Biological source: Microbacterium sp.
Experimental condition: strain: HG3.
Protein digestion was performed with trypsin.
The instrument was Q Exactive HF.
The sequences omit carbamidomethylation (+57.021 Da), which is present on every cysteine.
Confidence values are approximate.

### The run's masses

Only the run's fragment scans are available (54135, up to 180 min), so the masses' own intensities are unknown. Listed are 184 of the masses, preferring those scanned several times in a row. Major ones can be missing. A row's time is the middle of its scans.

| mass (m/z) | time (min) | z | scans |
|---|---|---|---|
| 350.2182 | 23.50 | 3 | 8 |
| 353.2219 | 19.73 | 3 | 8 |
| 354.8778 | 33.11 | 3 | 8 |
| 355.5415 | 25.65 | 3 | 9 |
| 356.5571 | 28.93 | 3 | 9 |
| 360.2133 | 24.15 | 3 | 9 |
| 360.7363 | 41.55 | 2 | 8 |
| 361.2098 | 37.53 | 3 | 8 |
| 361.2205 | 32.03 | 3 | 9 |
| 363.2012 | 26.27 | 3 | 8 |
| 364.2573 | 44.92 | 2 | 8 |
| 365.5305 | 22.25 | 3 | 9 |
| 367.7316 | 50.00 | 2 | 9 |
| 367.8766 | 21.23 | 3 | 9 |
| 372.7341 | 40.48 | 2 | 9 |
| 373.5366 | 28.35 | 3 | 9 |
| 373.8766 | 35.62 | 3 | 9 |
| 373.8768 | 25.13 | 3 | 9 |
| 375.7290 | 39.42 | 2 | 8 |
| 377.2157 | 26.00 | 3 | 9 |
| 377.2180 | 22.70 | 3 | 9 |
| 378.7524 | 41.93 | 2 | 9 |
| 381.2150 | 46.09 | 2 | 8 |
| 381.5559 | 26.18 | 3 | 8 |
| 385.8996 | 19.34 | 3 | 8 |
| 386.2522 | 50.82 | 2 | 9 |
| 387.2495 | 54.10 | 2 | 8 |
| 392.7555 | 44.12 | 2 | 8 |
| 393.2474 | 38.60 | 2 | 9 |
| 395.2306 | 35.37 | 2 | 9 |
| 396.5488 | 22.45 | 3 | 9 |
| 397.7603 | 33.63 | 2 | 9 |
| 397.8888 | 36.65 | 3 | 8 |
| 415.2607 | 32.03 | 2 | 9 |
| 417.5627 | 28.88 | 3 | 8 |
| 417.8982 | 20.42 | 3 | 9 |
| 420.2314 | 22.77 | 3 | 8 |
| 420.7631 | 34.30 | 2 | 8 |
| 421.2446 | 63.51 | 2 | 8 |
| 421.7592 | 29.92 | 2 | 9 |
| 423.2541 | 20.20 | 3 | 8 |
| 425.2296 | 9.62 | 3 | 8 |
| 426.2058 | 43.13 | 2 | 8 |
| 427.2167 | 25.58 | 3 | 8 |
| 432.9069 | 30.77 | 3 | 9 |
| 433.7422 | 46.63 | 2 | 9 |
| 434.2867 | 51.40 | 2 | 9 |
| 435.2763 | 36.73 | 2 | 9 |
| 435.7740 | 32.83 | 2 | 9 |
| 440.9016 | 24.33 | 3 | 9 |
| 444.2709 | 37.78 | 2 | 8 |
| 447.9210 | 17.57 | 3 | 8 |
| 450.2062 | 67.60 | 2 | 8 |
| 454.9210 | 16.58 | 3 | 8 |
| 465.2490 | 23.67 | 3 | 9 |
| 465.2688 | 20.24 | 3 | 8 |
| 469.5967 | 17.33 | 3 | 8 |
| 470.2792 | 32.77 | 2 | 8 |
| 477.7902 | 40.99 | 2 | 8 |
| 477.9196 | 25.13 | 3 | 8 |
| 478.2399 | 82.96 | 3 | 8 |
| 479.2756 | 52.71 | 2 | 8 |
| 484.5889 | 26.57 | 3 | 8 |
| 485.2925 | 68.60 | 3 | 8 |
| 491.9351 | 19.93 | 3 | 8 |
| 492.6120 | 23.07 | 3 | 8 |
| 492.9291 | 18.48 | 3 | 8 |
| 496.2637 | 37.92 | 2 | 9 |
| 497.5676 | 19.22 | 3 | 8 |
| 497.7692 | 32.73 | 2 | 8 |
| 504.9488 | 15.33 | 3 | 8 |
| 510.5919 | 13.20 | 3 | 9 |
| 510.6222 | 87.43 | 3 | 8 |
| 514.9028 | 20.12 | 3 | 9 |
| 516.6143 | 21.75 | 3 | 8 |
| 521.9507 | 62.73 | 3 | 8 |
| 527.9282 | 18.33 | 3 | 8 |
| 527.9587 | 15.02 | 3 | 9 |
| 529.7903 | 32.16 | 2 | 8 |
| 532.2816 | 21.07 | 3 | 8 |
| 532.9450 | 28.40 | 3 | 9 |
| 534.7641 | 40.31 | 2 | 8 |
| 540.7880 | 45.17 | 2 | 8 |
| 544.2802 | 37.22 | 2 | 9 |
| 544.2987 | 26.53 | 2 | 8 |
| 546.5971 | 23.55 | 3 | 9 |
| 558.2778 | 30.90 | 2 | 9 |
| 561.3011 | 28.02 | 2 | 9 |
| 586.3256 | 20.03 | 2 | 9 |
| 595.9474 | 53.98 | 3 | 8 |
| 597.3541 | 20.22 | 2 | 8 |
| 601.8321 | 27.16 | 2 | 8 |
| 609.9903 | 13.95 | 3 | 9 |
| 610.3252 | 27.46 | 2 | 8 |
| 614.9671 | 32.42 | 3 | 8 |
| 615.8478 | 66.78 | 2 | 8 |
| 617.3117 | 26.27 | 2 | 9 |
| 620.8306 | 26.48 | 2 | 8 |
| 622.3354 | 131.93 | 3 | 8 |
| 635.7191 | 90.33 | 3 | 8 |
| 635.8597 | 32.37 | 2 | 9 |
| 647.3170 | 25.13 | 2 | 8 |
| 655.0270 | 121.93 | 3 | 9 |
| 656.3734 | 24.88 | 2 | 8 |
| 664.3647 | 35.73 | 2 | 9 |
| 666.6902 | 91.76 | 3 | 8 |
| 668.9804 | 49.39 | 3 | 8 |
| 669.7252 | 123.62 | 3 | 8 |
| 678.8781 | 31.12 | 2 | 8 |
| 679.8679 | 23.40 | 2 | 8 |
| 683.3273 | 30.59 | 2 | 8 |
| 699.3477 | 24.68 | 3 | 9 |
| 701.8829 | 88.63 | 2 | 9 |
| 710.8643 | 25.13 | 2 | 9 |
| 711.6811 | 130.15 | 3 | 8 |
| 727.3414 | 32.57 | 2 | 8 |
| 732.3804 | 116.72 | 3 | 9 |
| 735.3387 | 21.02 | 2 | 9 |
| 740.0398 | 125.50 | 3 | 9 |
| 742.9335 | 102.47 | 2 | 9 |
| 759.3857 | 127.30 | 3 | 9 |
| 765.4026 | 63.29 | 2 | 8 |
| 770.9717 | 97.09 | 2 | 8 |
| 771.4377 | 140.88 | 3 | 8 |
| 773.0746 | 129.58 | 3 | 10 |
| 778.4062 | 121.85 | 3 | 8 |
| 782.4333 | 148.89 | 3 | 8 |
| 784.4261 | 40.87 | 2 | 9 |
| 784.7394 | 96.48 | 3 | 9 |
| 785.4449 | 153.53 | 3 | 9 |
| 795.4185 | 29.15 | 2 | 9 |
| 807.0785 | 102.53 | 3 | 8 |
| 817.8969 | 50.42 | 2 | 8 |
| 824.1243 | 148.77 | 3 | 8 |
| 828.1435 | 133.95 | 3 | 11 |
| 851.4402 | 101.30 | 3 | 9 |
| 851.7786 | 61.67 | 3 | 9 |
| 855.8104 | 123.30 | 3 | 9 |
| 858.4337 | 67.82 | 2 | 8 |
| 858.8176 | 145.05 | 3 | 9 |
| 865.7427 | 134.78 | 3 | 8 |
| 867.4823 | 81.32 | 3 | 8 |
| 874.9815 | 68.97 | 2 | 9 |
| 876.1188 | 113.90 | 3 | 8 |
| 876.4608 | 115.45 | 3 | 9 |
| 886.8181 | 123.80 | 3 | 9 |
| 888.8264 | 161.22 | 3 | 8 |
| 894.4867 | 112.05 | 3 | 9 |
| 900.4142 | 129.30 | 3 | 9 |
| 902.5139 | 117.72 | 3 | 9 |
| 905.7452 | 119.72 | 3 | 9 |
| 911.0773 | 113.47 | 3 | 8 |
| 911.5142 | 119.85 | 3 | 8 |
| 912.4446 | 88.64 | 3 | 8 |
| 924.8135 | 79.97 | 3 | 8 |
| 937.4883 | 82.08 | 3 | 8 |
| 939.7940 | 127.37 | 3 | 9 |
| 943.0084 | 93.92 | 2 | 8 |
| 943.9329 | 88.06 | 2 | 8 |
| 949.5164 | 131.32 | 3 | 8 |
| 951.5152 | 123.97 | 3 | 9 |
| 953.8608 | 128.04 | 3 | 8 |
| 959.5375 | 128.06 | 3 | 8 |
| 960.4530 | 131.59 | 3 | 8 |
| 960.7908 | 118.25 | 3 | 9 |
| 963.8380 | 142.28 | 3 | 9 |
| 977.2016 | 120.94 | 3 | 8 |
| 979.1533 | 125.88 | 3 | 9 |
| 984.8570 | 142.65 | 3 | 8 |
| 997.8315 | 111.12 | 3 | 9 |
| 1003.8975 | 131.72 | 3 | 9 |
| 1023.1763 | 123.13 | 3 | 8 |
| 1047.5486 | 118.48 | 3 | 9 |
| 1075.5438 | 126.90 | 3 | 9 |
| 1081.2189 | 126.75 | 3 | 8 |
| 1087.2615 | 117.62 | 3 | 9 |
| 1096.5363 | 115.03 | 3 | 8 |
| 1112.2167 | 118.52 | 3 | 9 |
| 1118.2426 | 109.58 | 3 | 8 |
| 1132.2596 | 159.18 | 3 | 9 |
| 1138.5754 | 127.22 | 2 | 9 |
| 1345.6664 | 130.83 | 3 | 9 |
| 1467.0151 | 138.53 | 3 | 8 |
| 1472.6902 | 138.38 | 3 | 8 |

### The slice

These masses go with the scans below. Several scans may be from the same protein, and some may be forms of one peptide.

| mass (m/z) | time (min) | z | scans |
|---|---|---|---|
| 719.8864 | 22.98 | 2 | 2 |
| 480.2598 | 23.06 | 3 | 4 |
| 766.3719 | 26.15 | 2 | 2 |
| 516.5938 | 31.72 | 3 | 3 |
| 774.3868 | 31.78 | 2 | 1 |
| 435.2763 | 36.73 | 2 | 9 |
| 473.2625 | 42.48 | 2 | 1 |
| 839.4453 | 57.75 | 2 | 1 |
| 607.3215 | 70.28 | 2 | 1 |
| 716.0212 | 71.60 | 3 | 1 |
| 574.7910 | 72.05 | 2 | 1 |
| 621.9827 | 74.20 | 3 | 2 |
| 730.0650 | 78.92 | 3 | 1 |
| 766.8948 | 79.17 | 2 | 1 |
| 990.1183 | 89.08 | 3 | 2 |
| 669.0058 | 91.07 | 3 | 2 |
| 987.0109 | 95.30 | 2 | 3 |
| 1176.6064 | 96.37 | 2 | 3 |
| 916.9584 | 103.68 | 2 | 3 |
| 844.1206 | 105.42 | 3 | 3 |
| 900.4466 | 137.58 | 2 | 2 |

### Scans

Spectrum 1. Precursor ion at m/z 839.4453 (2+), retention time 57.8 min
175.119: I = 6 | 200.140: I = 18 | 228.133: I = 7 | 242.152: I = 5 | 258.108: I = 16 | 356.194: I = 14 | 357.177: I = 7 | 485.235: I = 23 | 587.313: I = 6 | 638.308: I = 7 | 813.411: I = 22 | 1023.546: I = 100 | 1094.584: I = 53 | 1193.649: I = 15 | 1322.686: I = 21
Matched peaks: y1 (175.119), a2 (200.140), b2 (228.133), internal-QE (258.108), b3 (356.194), internal-QEV (357.177), b4 (485.235), y5 (587.313), b6-NH3 (638.308), y7 (813.411), y9 (1023.546), y10 (1094.584), y11 (1193.649), y12 (1322.686)
Peptide matches:
* NLQEVAPLPESPVER	0.99

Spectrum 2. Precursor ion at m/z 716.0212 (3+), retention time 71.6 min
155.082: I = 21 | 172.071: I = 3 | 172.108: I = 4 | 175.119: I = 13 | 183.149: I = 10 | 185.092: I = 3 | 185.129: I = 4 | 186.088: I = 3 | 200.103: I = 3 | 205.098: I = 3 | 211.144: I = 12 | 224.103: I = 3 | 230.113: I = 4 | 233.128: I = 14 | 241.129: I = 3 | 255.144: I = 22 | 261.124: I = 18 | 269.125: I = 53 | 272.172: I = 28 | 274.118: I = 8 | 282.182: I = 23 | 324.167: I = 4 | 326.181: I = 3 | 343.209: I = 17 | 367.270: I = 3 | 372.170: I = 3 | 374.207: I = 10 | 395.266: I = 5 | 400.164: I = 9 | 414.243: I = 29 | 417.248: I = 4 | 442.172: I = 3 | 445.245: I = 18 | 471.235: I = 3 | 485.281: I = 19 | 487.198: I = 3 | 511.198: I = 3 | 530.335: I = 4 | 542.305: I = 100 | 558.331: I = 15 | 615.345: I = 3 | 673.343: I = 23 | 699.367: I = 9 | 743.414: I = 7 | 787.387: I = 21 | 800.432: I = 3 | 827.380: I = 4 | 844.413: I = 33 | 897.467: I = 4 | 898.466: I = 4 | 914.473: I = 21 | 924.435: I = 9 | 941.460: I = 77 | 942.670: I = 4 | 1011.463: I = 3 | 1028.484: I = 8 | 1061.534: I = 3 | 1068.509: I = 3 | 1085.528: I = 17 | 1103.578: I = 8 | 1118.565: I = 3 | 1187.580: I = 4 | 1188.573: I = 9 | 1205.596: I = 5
Matched peaks: internal-PG (155.082), internal-GN (172.071), y3²⁺ (172.108), y1 (175.119), internal-PL-CO (183.149), internal-SP (185.092), internal-LA (185.129), internal-GQ (186.088), internal-GAA (200.103), internal-FG (205.098), internal-PL (211.144), a2 (233.128), y2-NH3 (255.144), b2 (261.124), internal-PGN (269.125), y2 (272.172), internal-PLA (282.182), y3-NH3 (326.181), y3 (343.209), b3 (374.207), internal-PLAL (395.266), internal-PGNM (400.164), y4 (414.243), a4 (417.248), b4 (445.245), y10²⁺ (471.235), y5 (485.281), a5 (530.335), y6 (542.305), b5 (558.331), b6 (615.345), y7 (673.343), b7 (743.414), y8 (787.387), b8 (800.432), y9-NH3 (827.380), y9 (844.413), b9 (914.473), y10-NH3 (924.435), y10 (941.460), y11-NH3 (1011.463), b10 (1061.534), b11 (1118.565), b12-H2O (1187.580), b12-NH3 (1188.573), b12 (1205.596)
Peptide matches:
* YPLALGQGNFGSPGNMGAAAPR	0.99
Protein: DNA gyrase subunit A (gyrA, A0ACD4B600, Microbacterium maritypicum)

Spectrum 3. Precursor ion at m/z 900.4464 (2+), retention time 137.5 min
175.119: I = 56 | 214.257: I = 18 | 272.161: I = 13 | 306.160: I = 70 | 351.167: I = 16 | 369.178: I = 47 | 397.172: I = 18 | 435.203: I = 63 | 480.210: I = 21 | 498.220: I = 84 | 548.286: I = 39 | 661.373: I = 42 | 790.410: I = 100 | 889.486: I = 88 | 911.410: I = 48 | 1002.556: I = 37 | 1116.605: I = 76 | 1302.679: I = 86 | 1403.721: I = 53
Matched peaks: y1 (175.119), internal-GLT (272.161), y2 (306.160), a4 (369.178), b4 (397.172), y3 (435.203), b5-H2O (480.210), b5 (498.220), y4 (548.286), y5 (661.373), y6 (790.410), y7 (889.486), b9 (911.410), y8 (1002.556), y9 (1116.605), y11 (1302.679), y12 (1403.721)
Peptide matches:
* (-17.03)-QDGLTGENLVELLEMR	0.99
Protein: 30S ribosomal protein S4 (rpsD, A0ACD4BAF8, Microbacterium maritypicum)

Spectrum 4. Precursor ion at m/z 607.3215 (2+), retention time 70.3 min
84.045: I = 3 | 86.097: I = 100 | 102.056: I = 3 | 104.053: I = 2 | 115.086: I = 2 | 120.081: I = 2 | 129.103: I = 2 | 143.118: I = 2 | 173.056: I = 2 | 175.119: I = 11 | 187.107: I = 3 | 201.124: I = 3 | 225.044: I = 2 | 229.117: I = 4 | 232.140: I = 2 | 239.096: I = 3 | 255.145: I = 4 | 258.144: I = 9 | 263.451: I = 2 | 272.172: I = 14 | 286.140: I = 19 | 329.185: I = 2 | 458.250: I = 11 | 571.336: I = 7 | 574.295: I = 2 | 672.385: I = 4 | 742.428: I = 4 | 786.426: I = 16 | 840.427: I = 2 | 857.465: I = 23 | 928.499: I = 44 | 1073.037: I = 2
Matched peaks: immonium L/I (86.097), b2 (173.056), y1 (175.119), y2-NH3 (255.145), a3 (258.144), y2 (272.172), b3 (286.140), internal-NTL (329.185), y3 (458.250), y4 (571.336), y5 (672.385), y6 (786.426), y7 (857.465), y8 (928.499)
Peptide matches:
* DGIAANTLWPR	0.99
Protein: NAD(P)-dependent oxidoreductase (NMQ05_16205, A0ACD4B5H1, Microbacterium maritypicum)

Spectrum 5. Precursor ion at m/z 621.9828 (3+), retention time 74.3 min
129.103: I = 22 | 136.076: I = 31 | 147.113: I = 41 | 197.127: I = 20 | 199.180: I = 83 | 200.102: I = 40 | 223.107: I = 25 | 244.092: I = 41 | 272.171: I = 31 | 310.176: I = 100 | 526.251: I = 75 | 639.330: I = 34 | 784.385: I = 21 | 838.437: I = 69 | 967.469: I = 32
Matched peaks: y1-H2O (129.103), immonium Y (136.076), y1 (147.113), a2 (199.180), internal-QA (200.102), internal-DQ (244.092), y2 (310.176), y4 (526.251), y5 (639.330), b7 (784.385), y7 (838.437), y8 (967.469)
Peptide matches:
* IIDQANELEAQITDYK	0.90
Protein: DNA gyrase subunit A (gyrA, A0ACD4B600, Microbacterium maritypicum)

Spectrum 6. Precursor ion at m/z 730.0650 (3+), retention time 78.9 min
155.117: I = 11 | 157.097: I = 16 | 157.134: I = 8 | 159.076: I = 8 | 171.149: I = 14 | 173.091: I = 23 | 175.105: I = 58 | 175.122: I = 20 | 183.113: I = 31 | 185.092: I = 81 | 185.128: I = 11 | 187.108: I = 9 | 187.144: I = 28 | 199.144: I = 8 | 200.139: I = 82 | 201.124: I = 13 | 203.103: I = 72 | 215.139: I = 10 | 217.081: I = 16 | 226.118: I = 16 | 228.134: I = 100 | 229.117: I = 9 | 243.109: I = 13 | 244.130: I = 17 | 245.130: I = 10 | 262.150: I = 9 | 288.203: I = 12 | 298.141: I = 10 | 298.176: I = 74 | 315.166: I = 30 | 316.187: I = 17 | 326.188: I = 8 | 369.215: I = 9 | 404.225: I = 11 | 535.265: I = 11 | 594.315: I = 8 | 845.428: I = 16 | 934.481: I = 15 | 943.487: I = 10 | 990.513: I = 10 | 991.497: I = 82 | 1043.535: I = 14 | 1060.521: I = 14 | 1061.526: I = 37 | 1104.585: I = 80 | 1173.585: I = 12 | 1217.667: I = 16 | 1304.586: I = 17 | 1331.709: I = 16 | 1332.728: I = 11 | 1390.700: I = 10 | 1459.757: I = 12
Matched peaks: internal-IA-CO (157.134), internal-AS (159.076), internal-AT (173.091), a2 (175.105), y1 (175.122), b2-H2O (185.092), internal-IA (185.128), internal-TI-CO (187.144), internal-VQ-CO (200.139), b2 (203.103), internal-TI (215.139), internal-VQ (228.134), internal-QN (243.109), internal-DK (244.130), y2 (262.150), b3-H2O (298.176), internal-ATAA (315.166), b3 (316.187), b4-H2O (369.215), y4 (404.225), y5 (535.265), y9 (934.481), y10 (991.497), y11 (1104.585), y12 (1217.667), y13 (1331.709), y14 (1459.757)
Peptide matches:
* TTIATAAVQNLLGGDKVMAASR	0.99
Protein: NAD(P)-dependent oxidoreductase (NMQ05_16205, A0ACD4B5H1, Microbacterium maritypicum)

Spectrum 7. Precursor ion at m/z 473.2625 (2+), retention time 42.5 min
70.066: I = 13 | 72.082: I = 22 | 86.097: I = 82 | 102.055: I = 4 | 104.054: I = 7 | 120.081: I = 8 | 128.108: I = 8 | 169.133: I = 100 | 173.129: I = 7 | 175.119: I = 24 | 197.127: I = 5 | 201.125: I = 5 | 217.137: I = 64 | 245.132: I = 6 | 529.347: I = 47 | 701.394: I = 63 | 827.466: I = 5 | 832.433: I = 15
Matched peaks: immonium L/I (86.097), immonium M (104.054), y1 (175.119), a2 (217.137), b2 (245.132), y5 (529.347), y7 (701.394), y8 (832.433)
Peptide matches:
* LMGDAGIIR	0.99
Protein: DNA-3-methyladenine glycosylase I (NMQ05_02440, A0ACD4B7G3, Microbacterium maritypicum)

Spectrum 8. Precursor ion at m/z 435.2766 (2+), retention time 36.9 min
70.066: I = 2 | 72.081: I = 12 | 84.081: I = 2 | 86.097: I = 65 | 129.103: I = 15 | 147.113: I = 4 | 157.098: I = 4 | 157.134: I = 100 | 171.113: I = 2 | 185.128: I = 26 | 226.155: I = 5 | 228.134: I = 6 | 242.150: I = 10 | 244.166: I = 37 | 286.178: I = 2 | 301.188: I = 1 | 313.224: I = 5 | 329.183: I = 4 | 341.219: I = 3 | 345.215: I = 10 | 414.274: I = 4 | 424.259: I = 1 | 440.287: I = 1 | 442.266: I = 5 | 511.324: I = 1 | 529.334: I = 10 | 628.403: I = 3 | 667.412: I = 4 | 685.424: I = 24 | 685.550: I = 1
Matched peaks: immonium P (70.066), immonium V (72.081), immonium K-NH3 (84.081), immonium L/I (86.097), y1-H2O (129.103), y1 (147.113), internal-GV (157.098), a2 (157.134), internal-LG (171.113), b2 (185.128), y2-H2O (226.155), internal-GVA (228.134), b3 (242.150), y2 (244.166), internal-ALT (286.178), a4 (313.224), b4 (341.219), y3 (345.215), y4-H2O (440.287), y5-H2O (511.324), y5 (529.334), y6 (628.403), y7-H2O (667.412), y7 (685.424)
Peptide matches:
* ALGVALTPK	0.99
Protein: 30S ribosomal protein S4 (rpsD, A0ACD4BAF8, Microbacterium maritypicum)

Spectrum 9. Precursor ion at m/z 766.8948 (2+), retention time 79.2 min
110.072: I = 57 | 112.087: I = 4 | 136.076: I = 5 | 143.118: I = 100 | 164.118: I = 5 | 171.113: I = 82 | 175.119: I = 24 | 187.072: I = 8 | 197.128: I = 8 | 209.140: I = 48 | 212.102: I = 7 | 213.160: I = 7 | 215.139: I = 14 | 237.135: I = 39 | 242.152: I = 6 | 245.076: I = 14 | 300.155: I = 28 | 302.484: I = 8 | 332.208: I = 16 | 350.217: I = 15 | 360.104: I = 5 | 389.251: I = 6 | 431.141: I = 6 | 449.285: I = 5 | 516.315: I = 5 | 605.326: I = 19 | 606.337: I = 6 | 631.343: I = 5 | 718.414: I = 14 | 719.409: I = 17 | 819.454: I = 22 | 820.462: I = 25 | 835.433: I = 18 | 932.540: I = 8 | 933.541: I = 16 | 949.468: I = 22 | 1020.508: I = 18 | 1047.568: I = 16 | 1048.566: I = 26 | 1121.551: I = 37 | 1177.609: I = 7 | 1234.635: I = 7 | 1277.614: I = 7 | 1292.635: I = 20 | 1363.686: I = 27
Matched peaks: immonium R-NH3 (112.087), a2 (143.118), b2 (171.113), y1 (175.119), b3 (242.152), internal-DED (360.104), y3 (389.251), internal-ADED (431.141), y5 (605.326), y6 (718.414), y7 (819.454), y8 (932.540), y9 (1047.568)
Peptide matches:
* GIADEDLTITDLTR	0.99
Probable co-eluting peptide: AVEITANGFDDIIR/2 at m/z 767.40, with b3 (300.155), y4 (516.315), y5 (631.343), y7 (835.433), y8 (949.468), y9 (1020.508), y11 (1234.635), y12 (1363.686)

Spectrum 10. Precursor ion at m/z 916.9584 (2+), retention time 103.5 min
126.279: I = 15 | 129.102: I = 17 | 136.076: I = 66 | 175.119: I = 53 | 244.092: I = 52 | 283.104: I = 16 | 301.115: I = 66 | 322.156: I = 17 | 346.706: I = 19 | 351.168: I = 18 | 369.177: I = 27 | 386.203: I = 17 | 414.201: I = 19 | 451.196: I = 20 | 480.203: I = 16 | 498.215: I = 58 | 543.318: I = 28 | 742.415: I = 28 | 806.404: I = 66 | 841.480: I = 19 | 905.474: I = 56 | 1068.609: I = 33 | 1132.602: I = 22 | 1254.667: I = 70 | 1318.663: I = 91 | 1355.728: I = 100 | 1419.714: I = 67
Matched peaks: y1 (175.119), b2 (244.092), b3-H2O (283.104), b3 (301.115), y2 (322.156), a4 (386.203), b4 (414.201), y3 (451.196), b5-NH3 (498.215), y6 (806.404), y7-CH4SO (841.480), y7 (905.474), y9-CH4SO (1068.609), y9 (1132.602), y11-CH4SO (1254.667), y11 (1318.663), y12 (1419.714)
Peptide matches:
* QDGLTGENLVELLEM(+15.99)R	0.99
Protein: 30S ribosomal protein S4 (rpsD, A0ACD4BAF8, Microbacterium maritypicum)

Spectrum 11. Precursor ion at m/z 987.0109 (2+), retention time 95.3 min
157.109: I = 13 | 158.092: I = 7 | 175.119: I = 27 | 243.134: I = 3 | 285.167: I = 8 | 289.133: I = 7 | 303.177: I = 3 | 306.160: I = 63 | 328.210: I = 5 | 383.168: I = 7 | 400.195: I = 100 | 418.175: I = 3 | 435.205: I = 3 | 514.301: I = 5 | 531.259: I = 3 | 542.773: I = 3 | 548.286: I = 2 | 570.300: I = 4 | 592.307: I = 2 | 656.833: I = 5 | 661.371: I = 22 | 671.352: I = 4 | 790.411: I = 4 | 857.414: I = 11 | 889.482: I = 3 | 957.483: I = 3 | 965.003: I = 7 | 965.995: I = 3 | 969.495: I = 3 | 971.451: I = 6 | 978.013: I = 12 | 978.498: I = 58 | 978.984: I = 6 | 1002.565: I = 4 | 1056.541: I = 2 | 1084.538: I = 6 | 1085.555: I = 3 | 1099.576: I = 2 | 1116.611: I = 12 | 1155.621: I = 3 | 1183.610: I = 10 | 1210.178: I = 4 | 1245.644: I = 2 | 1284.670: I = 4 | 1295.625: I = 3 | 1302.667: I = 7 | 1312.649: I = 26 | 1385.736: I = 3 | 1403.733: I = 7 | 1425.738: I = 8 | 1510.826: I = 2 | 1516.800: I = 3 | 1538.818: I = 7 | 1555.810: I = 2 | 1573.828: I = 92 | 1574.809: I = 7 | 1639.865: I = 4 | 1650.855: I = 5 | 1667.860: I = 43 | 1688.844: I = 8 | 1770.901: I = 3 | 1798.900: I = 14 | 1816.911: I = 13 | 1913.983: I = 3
Against scan 3, this peptide measures about 173.13 Da heavier. Recurring here: scan 3's y4, y5, y6, y7, y8, y9, y11 and y12. Moved by the same mass: scan 3's b4 to 570.300 (b5 here), b5 to 671.352 (b6 here), b9 to 1084.538 (b10 here).
Matched peaks: y1-H2O (157.109), y1-NH3 (158.092), y1 (175.119), internal-EL (243.134), b2 (285.167), y2-NH3 (289.133), y2 (306.160), b3-NH3 (383.168), b3 (400.195), y3-NH3 (418.175), y3 (435.205), y4-NH3 (531.259), b10²⁺ (542.773), y4 (548.286), b5 (570.300), b11²⁺ (592.307), b12²⁺ (656.833), y5 (661.371), b6 (671.352), y6 (790.411), b8 (857.414), y7 (889.482), b9 (971.451), p-H2O²⁺ (978.013), p-NH3²⁺ (978.498), y8 (1002.565), a10 (1056.541), b10 (1084.538), y9-NH3 (1099.576), y9 (1116.611), b11 (1183.610), y10 (1245.644), y11-H2O (1284.670), b12-NH3 (1295.625), y11 (1302.667), b12 (1312.649), y12 (1403.733), b13 (1425.738), a14 (1510.826), y13 (1516.800), b14 (1538.818), y14-H2O (1555.810), y14 (1573.828), a15 (1639.865), b15 (1667.860), y15 (1688.844), a16 (1770.901), b16 (1798.900), y16 (1816.911)
Peptide matches:
* RQDGLTGENLVELLEMR	0.99
Protein: 30S ribosomal protein S4 (rpsD, A0ACD4BAF8, Microbacterium maritypicum)

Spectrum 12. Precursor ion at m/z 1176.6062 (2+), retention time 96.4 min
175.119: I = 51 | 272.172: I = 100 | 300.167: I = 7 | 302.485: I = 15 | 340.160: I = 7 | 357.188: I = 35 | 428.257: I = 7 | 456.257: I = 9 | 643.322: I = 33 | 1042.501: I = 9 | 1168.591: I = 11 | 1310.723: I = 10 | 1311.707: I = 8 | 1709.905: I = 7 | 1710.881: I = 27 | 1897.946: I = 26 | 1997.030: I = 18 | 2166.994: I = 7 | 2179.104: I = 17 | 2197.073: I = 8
Matched peaks: y1 (175.119), y3-NH3 (300.167), b3-NH3 (340.160), b3 (357.188), b4 (456.257), y5 (643.322), b9 (1042.501), y11 (1310.723), b15 (1709.905), y19-NH3 (2179.104)
Peptide matches:
* RAEVPVTCEVQLVVEYYAAR	0.90
Protein: 30S ribosomal protein S4 (rpsD, A0ACD4BAF8, Microbacterium maritypicum)

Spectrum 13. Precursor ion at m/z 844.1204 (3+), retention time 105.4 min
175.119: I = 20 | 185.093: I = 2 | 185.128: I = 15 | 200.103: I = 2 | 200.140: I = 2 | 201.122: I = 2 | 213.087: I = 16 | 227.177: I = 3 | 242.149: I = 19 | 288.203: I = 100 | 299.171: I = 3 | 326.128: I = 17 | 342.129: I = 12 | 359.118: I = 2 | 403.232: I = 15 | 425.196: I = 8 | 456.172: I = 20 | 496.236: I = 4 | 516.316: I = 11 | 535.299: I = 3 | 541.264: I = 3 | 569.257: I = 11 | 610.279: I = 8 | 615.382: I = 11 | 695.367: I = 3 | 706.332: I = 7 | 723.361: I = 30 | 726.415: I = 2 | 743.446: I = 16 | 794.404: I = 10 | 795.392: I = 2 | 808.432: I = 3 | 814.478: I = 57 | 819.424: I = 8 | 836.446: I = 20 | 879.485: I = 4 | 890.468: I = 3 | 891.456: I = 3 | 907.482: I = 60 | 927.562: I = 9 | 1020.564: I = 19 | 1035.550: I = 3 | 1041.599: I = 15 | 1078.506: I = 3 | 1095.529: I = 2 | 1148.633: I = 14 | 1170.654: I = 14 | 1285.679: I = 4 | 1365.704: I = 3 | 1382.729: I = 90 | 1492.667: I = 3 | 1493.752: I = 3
Matched peaks: y1 (175.119), internal-PD-CO (185.093), internal-LA (185.128), internal-AQ (200.103), internal-PD (213.087), internal-LL (227.177), internal-LQ (242.149), y2 (288.203), internal-ANL (299.171), b3 (326.128), internal-PDE (342.129), internal-DEN (359.118), y3 (403.232), b4 (425.196), internal-PDEN (456.172), b5 (496.236), y4 (516.316), internal-PDENI (569.257), b6 (610.279), y5 (615.382), a7 (695.367), b7-NH3 (706.332), b7 (723.361), y6-NH3 (726.415), y6 (743.446), y7 (814.478), b8-NH3 (819.424), b8 (836.446), a9 (879.485), b9-NH3 (890.468), b9 (907.482), y8 (927.562), b10 (1020.564), y9 (1041.599), b11 (1148.633), y10 (1170.654), y11 (1285.679), y12-NH3 (1365.704), y12 (1382.729), y13-NH3 (1493.752)
Peptide matches:
* GMHVANLLALQPDENIAQVLDIR	0.99
Protein: DNA gyrase subunit A (gyrA, A0ACD4B600, Microbacterium maritypicum)

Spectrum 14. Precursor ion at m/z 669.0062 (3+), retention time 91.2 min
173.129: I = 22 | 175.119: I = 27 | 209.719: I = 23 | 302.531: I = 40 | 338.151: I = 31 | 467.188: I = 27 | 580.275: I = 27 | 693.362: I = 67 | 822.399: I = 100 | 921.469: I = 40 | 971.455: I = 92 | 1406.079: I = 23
Compared with scan 11, the neutral mass is about 31.99 Da heavier. Recurring here: that scan's b9 and y1. Moved by the same mass: scan 11's y2 to 338.151, y3 to 467.188, y4 to 580.275, y5 to 693.362, y6 to 822.399.
Matched peaks: y1 (175.119), y2 (338.151), y3 (467.188), y4 (580.275), y5 (693.362), y6 (822.399), y7 (921.469), b9 (971.455)
Peptide matches:
* RQDGLTGENLVELLEM(+31.99)R	0.90
Protein: 30S ribosomal protein S4 (rpsD, A0ACD4BAF8, Microbacterium maritypicum)

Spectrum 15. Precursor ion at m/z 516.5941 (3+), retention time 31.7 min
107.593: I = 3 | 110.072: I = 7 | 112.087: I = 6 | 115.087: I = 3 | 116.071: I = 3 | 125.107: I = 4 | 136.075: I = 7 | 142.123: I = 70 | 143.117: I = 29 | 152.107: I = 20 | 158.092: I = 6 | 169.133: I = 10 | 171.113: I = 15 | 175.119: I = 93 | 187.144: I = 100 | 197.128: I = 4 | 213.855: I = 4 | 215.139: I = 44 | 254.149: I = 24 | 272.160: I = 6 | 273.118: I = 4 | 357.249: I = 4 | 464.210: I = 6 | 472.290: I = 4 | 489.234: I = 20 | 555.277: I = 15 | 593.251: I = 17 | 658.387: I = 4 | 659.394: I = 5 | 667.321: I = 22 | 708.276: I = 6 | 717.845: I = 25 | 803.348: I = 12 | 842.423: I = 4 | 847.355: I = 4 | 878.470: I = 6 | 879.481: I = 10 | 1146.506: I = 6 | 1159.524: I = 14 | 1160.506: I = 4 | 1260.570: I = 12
Matched peaks: immonium R-NH3 (112.087), internal-GI-CO (143.117), y1-NH3 (158.092), internal-GI (171.113), y1 (175.119), a2 (187.144), b2-H2O (197.128), b2 (215.139), b3-H2O (254.149), b3 (272.160), y2-NH3 (273.118), y4 (464.210), y8²⁺ (489.234), y5 (593.251), y12²⁺ (667.321), y6 (708.276), y13²⁺ (717.845), y7-NH3 (847.355), y10-NH3 (1146.506)
Peptide matches:
* ITGIADIRDESSDR	0.99
Protein: DNA gyrase subunit A (gyrA, A0ACD4B600, Microbacterium maritypicum)

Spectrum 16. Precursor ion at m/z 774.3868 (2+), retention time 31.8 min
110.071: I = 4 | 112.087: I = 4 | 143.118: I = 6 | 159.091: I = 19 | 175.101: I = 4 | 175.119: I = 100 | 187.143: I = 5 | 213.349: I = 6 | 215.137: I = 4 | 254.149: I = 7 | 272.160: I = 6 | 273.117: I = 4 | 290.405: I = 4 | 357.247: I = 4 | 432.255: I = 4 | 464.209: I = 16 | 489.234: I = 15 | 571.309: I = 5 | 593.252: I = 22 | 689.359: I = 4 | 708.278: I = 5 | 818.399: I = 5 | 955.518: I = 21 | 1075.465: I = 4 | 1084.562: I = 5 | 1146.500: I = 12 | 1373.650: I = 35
The same neutral mass as scan 15, at another charge and at about the same time. The peaks in common include that scan's b2, b3, y1, y4, y5, y6 and y8²⁺.
Matched peaks: immonium R-NH3 (112.087), y1 (175.119), a2 (187.143), b2 (215.137), b3-H2O (254.149), b3 (272.160), y2-NH3 (273.117), y4 (464.209), y8²⁺ (489.234), b6 (571.309), y5 (593.252), y6 (708.278), b9 (955.518), y9-NH3 (1075.465), b10 (1084.562), y10-NH3 (1146.500), b13 (1373.650)
Peptide matches:
* ITGIADIRDESSDR	0.99
Protein: DNA gyrase subunit A (gyrA, A0ACD4B600, Microbacterium maritypicum)

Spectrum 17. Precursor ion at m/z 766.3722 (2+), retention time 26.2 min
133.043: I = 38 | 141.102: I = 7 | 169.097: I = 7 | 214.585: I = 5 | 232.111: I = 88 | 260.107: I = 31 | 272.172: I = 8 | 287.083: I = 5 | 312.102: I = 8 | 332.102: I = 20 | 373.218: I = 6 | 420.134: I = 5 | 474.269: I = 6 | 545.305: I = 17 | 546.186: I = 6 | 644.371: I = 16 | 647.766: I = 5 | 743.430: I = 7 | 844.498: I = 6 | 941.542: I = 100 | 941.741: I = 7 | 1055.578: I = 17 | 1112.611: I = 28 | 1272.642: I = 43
Matched peaks: a1 (133.043), a2 (232.111), b2 (260.107), y2 (272.172), internal-CGN (332.102), y3 (373.218), b3 (420.134), y4 (474.269), y5 (545.305), y6 (644.371), y7 (743.430), y8 (844.498), y9 (941.542), y10 (1055.578), y11 (1112.611), y12 (1272.642)
Peptide matches:
* CVCGNPTVVATTPR	0.99

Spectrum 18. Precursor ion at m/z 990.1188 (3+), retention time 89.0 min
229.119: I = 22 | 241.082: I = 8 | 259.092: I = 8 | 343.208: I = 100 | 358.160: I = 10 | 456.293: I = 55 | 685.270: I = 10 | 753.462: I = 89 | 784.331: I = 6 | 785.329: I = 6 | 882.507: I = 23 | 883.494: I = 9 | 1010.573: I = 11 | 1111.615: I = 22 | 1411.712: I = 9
Matched peaks: b2 (229.119), internal-EE-H2O (241.082), internal-EE (259.092), y3 (343.208), b3 (358.160), y4 (456.293), b6-H2O (685.270), y7 (753.462), b7-H2O (784.331), b7-H2O iso1 (785.329), y8 (882.507), y9 (1010.573), y10 (1111.615), y13 (1411.712)
Peptide matches:
* DIEEDTVDFTDNYDGQTQEPTVLPAR	0.90
Protein: DNA gyrase subunit A (gyrA, A0ACD4B600, Microbacterium maritypicum)

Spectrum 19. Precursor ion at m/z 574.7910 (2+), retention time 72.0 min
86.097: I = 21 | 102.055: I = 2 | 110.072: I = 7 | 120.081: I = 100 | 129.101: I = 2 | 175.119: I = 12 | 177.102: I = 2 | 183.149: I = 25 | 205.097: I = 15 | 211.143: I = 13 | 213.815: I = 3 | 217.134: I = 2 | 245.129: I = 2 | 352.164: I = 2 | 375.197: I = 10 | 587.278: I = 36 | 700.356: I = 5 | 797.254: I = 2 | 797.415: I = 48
Matched peaks: immonium L/I (86.097), immonium E (102.055), immonium F (120.081), y1 (175.119), a2 (177.102), internal-PL-CO (183.149), b2 (205.097), internal-PL (211.143), internal-FP-CO (217.134), internal-FP (245.129), b3 (352.164), y3 (375.197), y5 (587.278), y6 (700.356), y7 (797.415)
Peptide matches:
* FGFPLPDAER	0.99

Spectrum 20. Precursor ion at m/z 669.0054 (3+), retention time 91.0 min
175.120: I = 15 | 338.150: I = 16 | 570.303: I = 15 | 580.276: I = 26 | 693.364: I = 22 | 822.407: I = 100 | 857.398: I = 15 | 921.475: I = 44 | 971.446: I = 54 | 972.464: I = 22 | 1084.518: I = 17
The same precursor as scan 14 and at about the same time. The peaks in common include scan 14's b9, y1, y2, y4, y5, y6 and y7.
Matched peaks: y1 (175.120), y2 (338.150), b5 (570.303), y4 (580.276), y5 (693.364), y6 (822.407), b8 (857.398), y7 (921.475), b9 (971.446)
Peptide matches:
* RQDGLTGENLVELLEM(+31.99)R	0.90
Protein: 30S ribosomal protein S4 (rpsD, A0ACD4BAF8, Microbacterium maritypicum)

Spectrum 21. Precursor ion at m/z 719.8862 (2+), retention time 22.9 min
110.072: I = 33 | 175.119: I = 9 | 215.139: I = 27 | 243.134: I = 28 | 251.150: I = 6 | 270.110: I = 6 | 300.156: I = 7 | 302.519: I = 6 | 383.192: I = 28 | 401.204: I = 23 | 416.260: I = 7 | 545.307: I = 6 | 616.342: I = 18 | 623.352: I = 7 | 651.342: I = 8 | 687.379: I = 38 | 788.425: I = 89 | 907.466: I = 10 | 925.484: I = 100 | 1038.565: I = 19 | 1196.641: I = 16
Matched peaks: immonium H (110.072), y1 (175.119), a2 (215.139), b2 (243.134), internal-IH (251.150), b3 (300.156), b4-H2O (383.192), b4 (401.204), y3 (416.260), y4 (545.307), y5 (616.342), a6 (623.352), b6 (651.342), y6 (687.379), y7 (788.425), y8-H2O (907.466), y8 (925.484), y9 (1038.565), y11 (1196.641)
Peptide matches:
* LEGTIHTAAEQIR	0.99
Protein: NAD(P)-dependent oxidoreductase (NMQ05_16205, A0ACD4B5H1, Microbacterium maritypicum)

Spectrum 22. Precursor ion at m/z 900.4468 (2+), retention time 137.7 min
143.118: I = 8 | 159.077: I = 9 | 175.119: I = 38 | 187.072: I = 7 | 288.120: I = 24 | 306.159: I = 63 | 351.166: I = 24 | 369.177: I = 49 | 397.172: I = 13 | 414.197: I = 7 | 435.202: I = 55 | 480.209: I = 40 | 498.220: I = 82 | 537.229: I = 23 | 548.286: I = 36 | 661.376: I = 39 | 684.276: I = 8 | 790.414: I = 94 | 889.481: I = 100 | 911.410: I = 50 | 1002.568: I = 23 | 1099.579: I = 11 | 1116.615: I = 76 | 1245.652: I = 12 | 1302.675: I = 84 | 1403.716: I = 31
The same precursor as scan 3 and at about the same time. Recurring here: that scan's y4, y5, y6, y7, y8, y9, y11 and y12.
Matched peaks: internal-TG (159.077), y1 (175.119), internal-GE (187.072), internal-TGE (288.120), y2 (306.159), a4 (369.177), b4 (397.172), internal-GENL (414.197), y3 (435.202), b5-H2O (480.209), b5 (498.220), b6-H2O (537.229), y4 (548.286), y5 (661.376), y6 (790.414), y7 (889.481), b9 (911.410), y8 (1002.568), y9-NH3 (1099.579), y9 (1116.615), y10 (1245.652), y11 (1302.675), y12 (1403.716)
Peptide matches:
* (-17.03)-QDGLTGENLVELLEMR	0.99
Protein: 30S ribosomal protein S4 (rpsD, A0ACD4BAF8, Microbacterium maritypicum)

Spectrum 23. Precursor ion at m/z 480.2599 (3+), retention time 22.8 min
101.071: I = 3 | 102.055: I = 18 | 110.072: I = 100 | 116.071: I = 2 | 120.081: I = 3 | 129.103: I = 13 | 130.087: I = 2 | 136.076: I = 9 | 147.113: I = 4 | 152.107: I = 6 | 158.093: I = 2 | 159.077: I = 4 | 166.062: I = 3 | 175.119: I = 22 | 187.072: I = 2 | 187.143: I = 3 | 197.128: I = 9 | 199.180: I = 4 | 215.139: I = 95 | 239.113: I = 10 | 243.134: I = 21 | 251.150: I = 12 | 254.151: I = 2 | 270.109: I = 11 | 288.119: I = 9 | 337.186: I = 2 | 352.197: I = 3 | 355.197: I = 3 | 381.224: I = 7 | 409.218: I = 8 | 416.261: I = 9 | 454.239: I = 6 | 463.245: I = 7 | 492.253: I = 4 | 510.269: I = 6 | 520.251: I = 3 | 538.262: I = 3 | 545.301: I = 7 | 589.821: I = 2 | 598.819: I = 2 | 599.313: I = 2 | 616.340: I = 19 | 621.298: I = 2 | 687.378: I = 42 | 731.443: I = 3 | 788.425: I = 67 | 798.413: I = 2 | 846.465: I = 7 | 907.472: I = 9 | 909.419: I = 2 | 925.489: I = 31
The same neutral mass as scan 21, at another charge and at about the same time. Recurring here: scan 21's b2, y1, y3, y4, y5, y6, y7 and y8.
Matched peaks: immonium Q (101.071), immonium E (102.055), immonium H (110.072), y1-NH3 (158.093), internal-GT (159.077), y1 (175.119), internal-EG (187.072), a2 (215.139), internal-HT (239.113), b2 (243.134), internal-IH (251.150), internal-EGT-H2O (270.109), internal-EGT (288.119), internal-TIH (352.197), internal-GTIH (409.218), y3 (416.261), y8-H2O²⁺ (454.239), y8²⁺ (463.245), y4 (545.301), y11-H2O²⁺ (589.821), y11²⁺ (598.819), y5-NH3 (599.313), y5 (616.340), y6 (687.378), y7 (788.425), y8-H2O (907.472), y8 (925.489)
Peptide matches:
* LEGTIHTAAEQIR	0.99
Protein: NAD(P)-dependent oxidoreductase (NMQ05_16205, A0ACD4B5H1, Microbacterium maritypicum)

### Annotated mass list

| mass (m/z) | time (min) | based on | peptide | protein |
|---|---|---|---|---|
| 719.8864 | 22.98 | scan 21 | LEGTIHTAAEQIR | NAD(P)-dependent oxidoreductase (A0ACD4B5H1) |
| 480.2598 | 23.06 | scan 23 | LEGTIHTAAEQIR | NAD(P)-dependent oxidoreductase (A0ACD4B5H1) |
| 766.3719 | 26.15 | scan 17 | CVCGNPTVVATTPR | - |
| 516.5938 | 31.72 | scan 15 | ITGIADIRDESSDR | gyrA |
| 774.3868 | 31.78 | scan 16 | ITGIADIRDESSDR | gyrA |
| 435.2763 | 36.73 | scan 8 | ALGVALTPK | rpsD |
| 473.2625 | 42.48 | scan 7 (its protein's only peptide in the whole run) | LMGDAGIIR | DNA-3-methyladenine glycosylase I (A0ACD4B7G3) (rests on one peptide) |
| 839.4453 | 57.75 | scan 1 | NLQEVAPLPESPVER | - |
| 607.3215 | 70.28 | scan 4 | DGIAANTLWPR | NAD(P)-dependent oxidoreductase (A0ACD4B5H1) |
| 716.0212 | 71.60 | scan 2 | YPLALGQGNFGSPGNMGAAAPR | gyrA |
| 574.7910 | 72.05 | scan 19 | FGFPLPDAER | - |
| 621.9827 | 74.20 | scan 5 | IIDQANELEAQITDYK | gyrA |
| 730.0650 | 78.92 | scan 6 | TTIATAAVQNLLGGDKVMAASR | NAD(P)-dependent oxidoreductase (A0ACD4B5H1) |
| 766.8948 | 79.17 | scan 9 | GIADEDLTITDLTR | - |
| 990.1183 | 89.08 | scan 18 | DIEEDTVDFTDNYDGQTQEPTVLPAR | gyrA |
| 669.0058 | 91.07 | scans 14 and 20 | RQDGLTGENLVELLEM(+31.99)R | rpsD |
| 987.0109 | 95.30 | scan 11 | RQDGLTGENLVELLEMR | rpsD |
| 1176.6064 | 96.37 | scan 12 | RAEVPVTCEVQLVVEYYAAR | rpsD |
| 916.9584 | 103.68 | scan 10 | QDGLTGENLVELLEM(+15.99)R | rpsD |
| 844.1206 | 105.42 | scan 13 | GMHVANLLALQPDENIAQVLDIR | gyrA |
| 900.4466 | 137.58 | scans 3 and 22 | (-17.03)-QDGLTGENLVELLEMR | rpsD |

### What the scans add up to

- Scans 2, 5, 13, 15, 16 and 18: 5 peptides of DNA gyrase subunit A (gyrA, A0ACD4B600, Microbacterium maritypicum). These scans cover residues 108-129, 145-170, 296-309, 451-466 and 594-616 of its 851 residues.
- Scans 3, 8, 10, 11, 12, 14, 20 and 22: 4 peptides of 30S ribosomal protein S4 (rpsD, A0ACD4BAF8, Microbacterium maritypicum). These scans cover residues 16-24, 80-96 and 190-209 of its 209 residues.
- Scans 4, 6, 21 and 23: 3 peptides of NAD(P)-dependent oxidoreductase (NMQ05_16205, A0ACD4B5H1, Microbacterium maritypicum). These scans cover residues 45-57 and 184-216 of its 276 residues.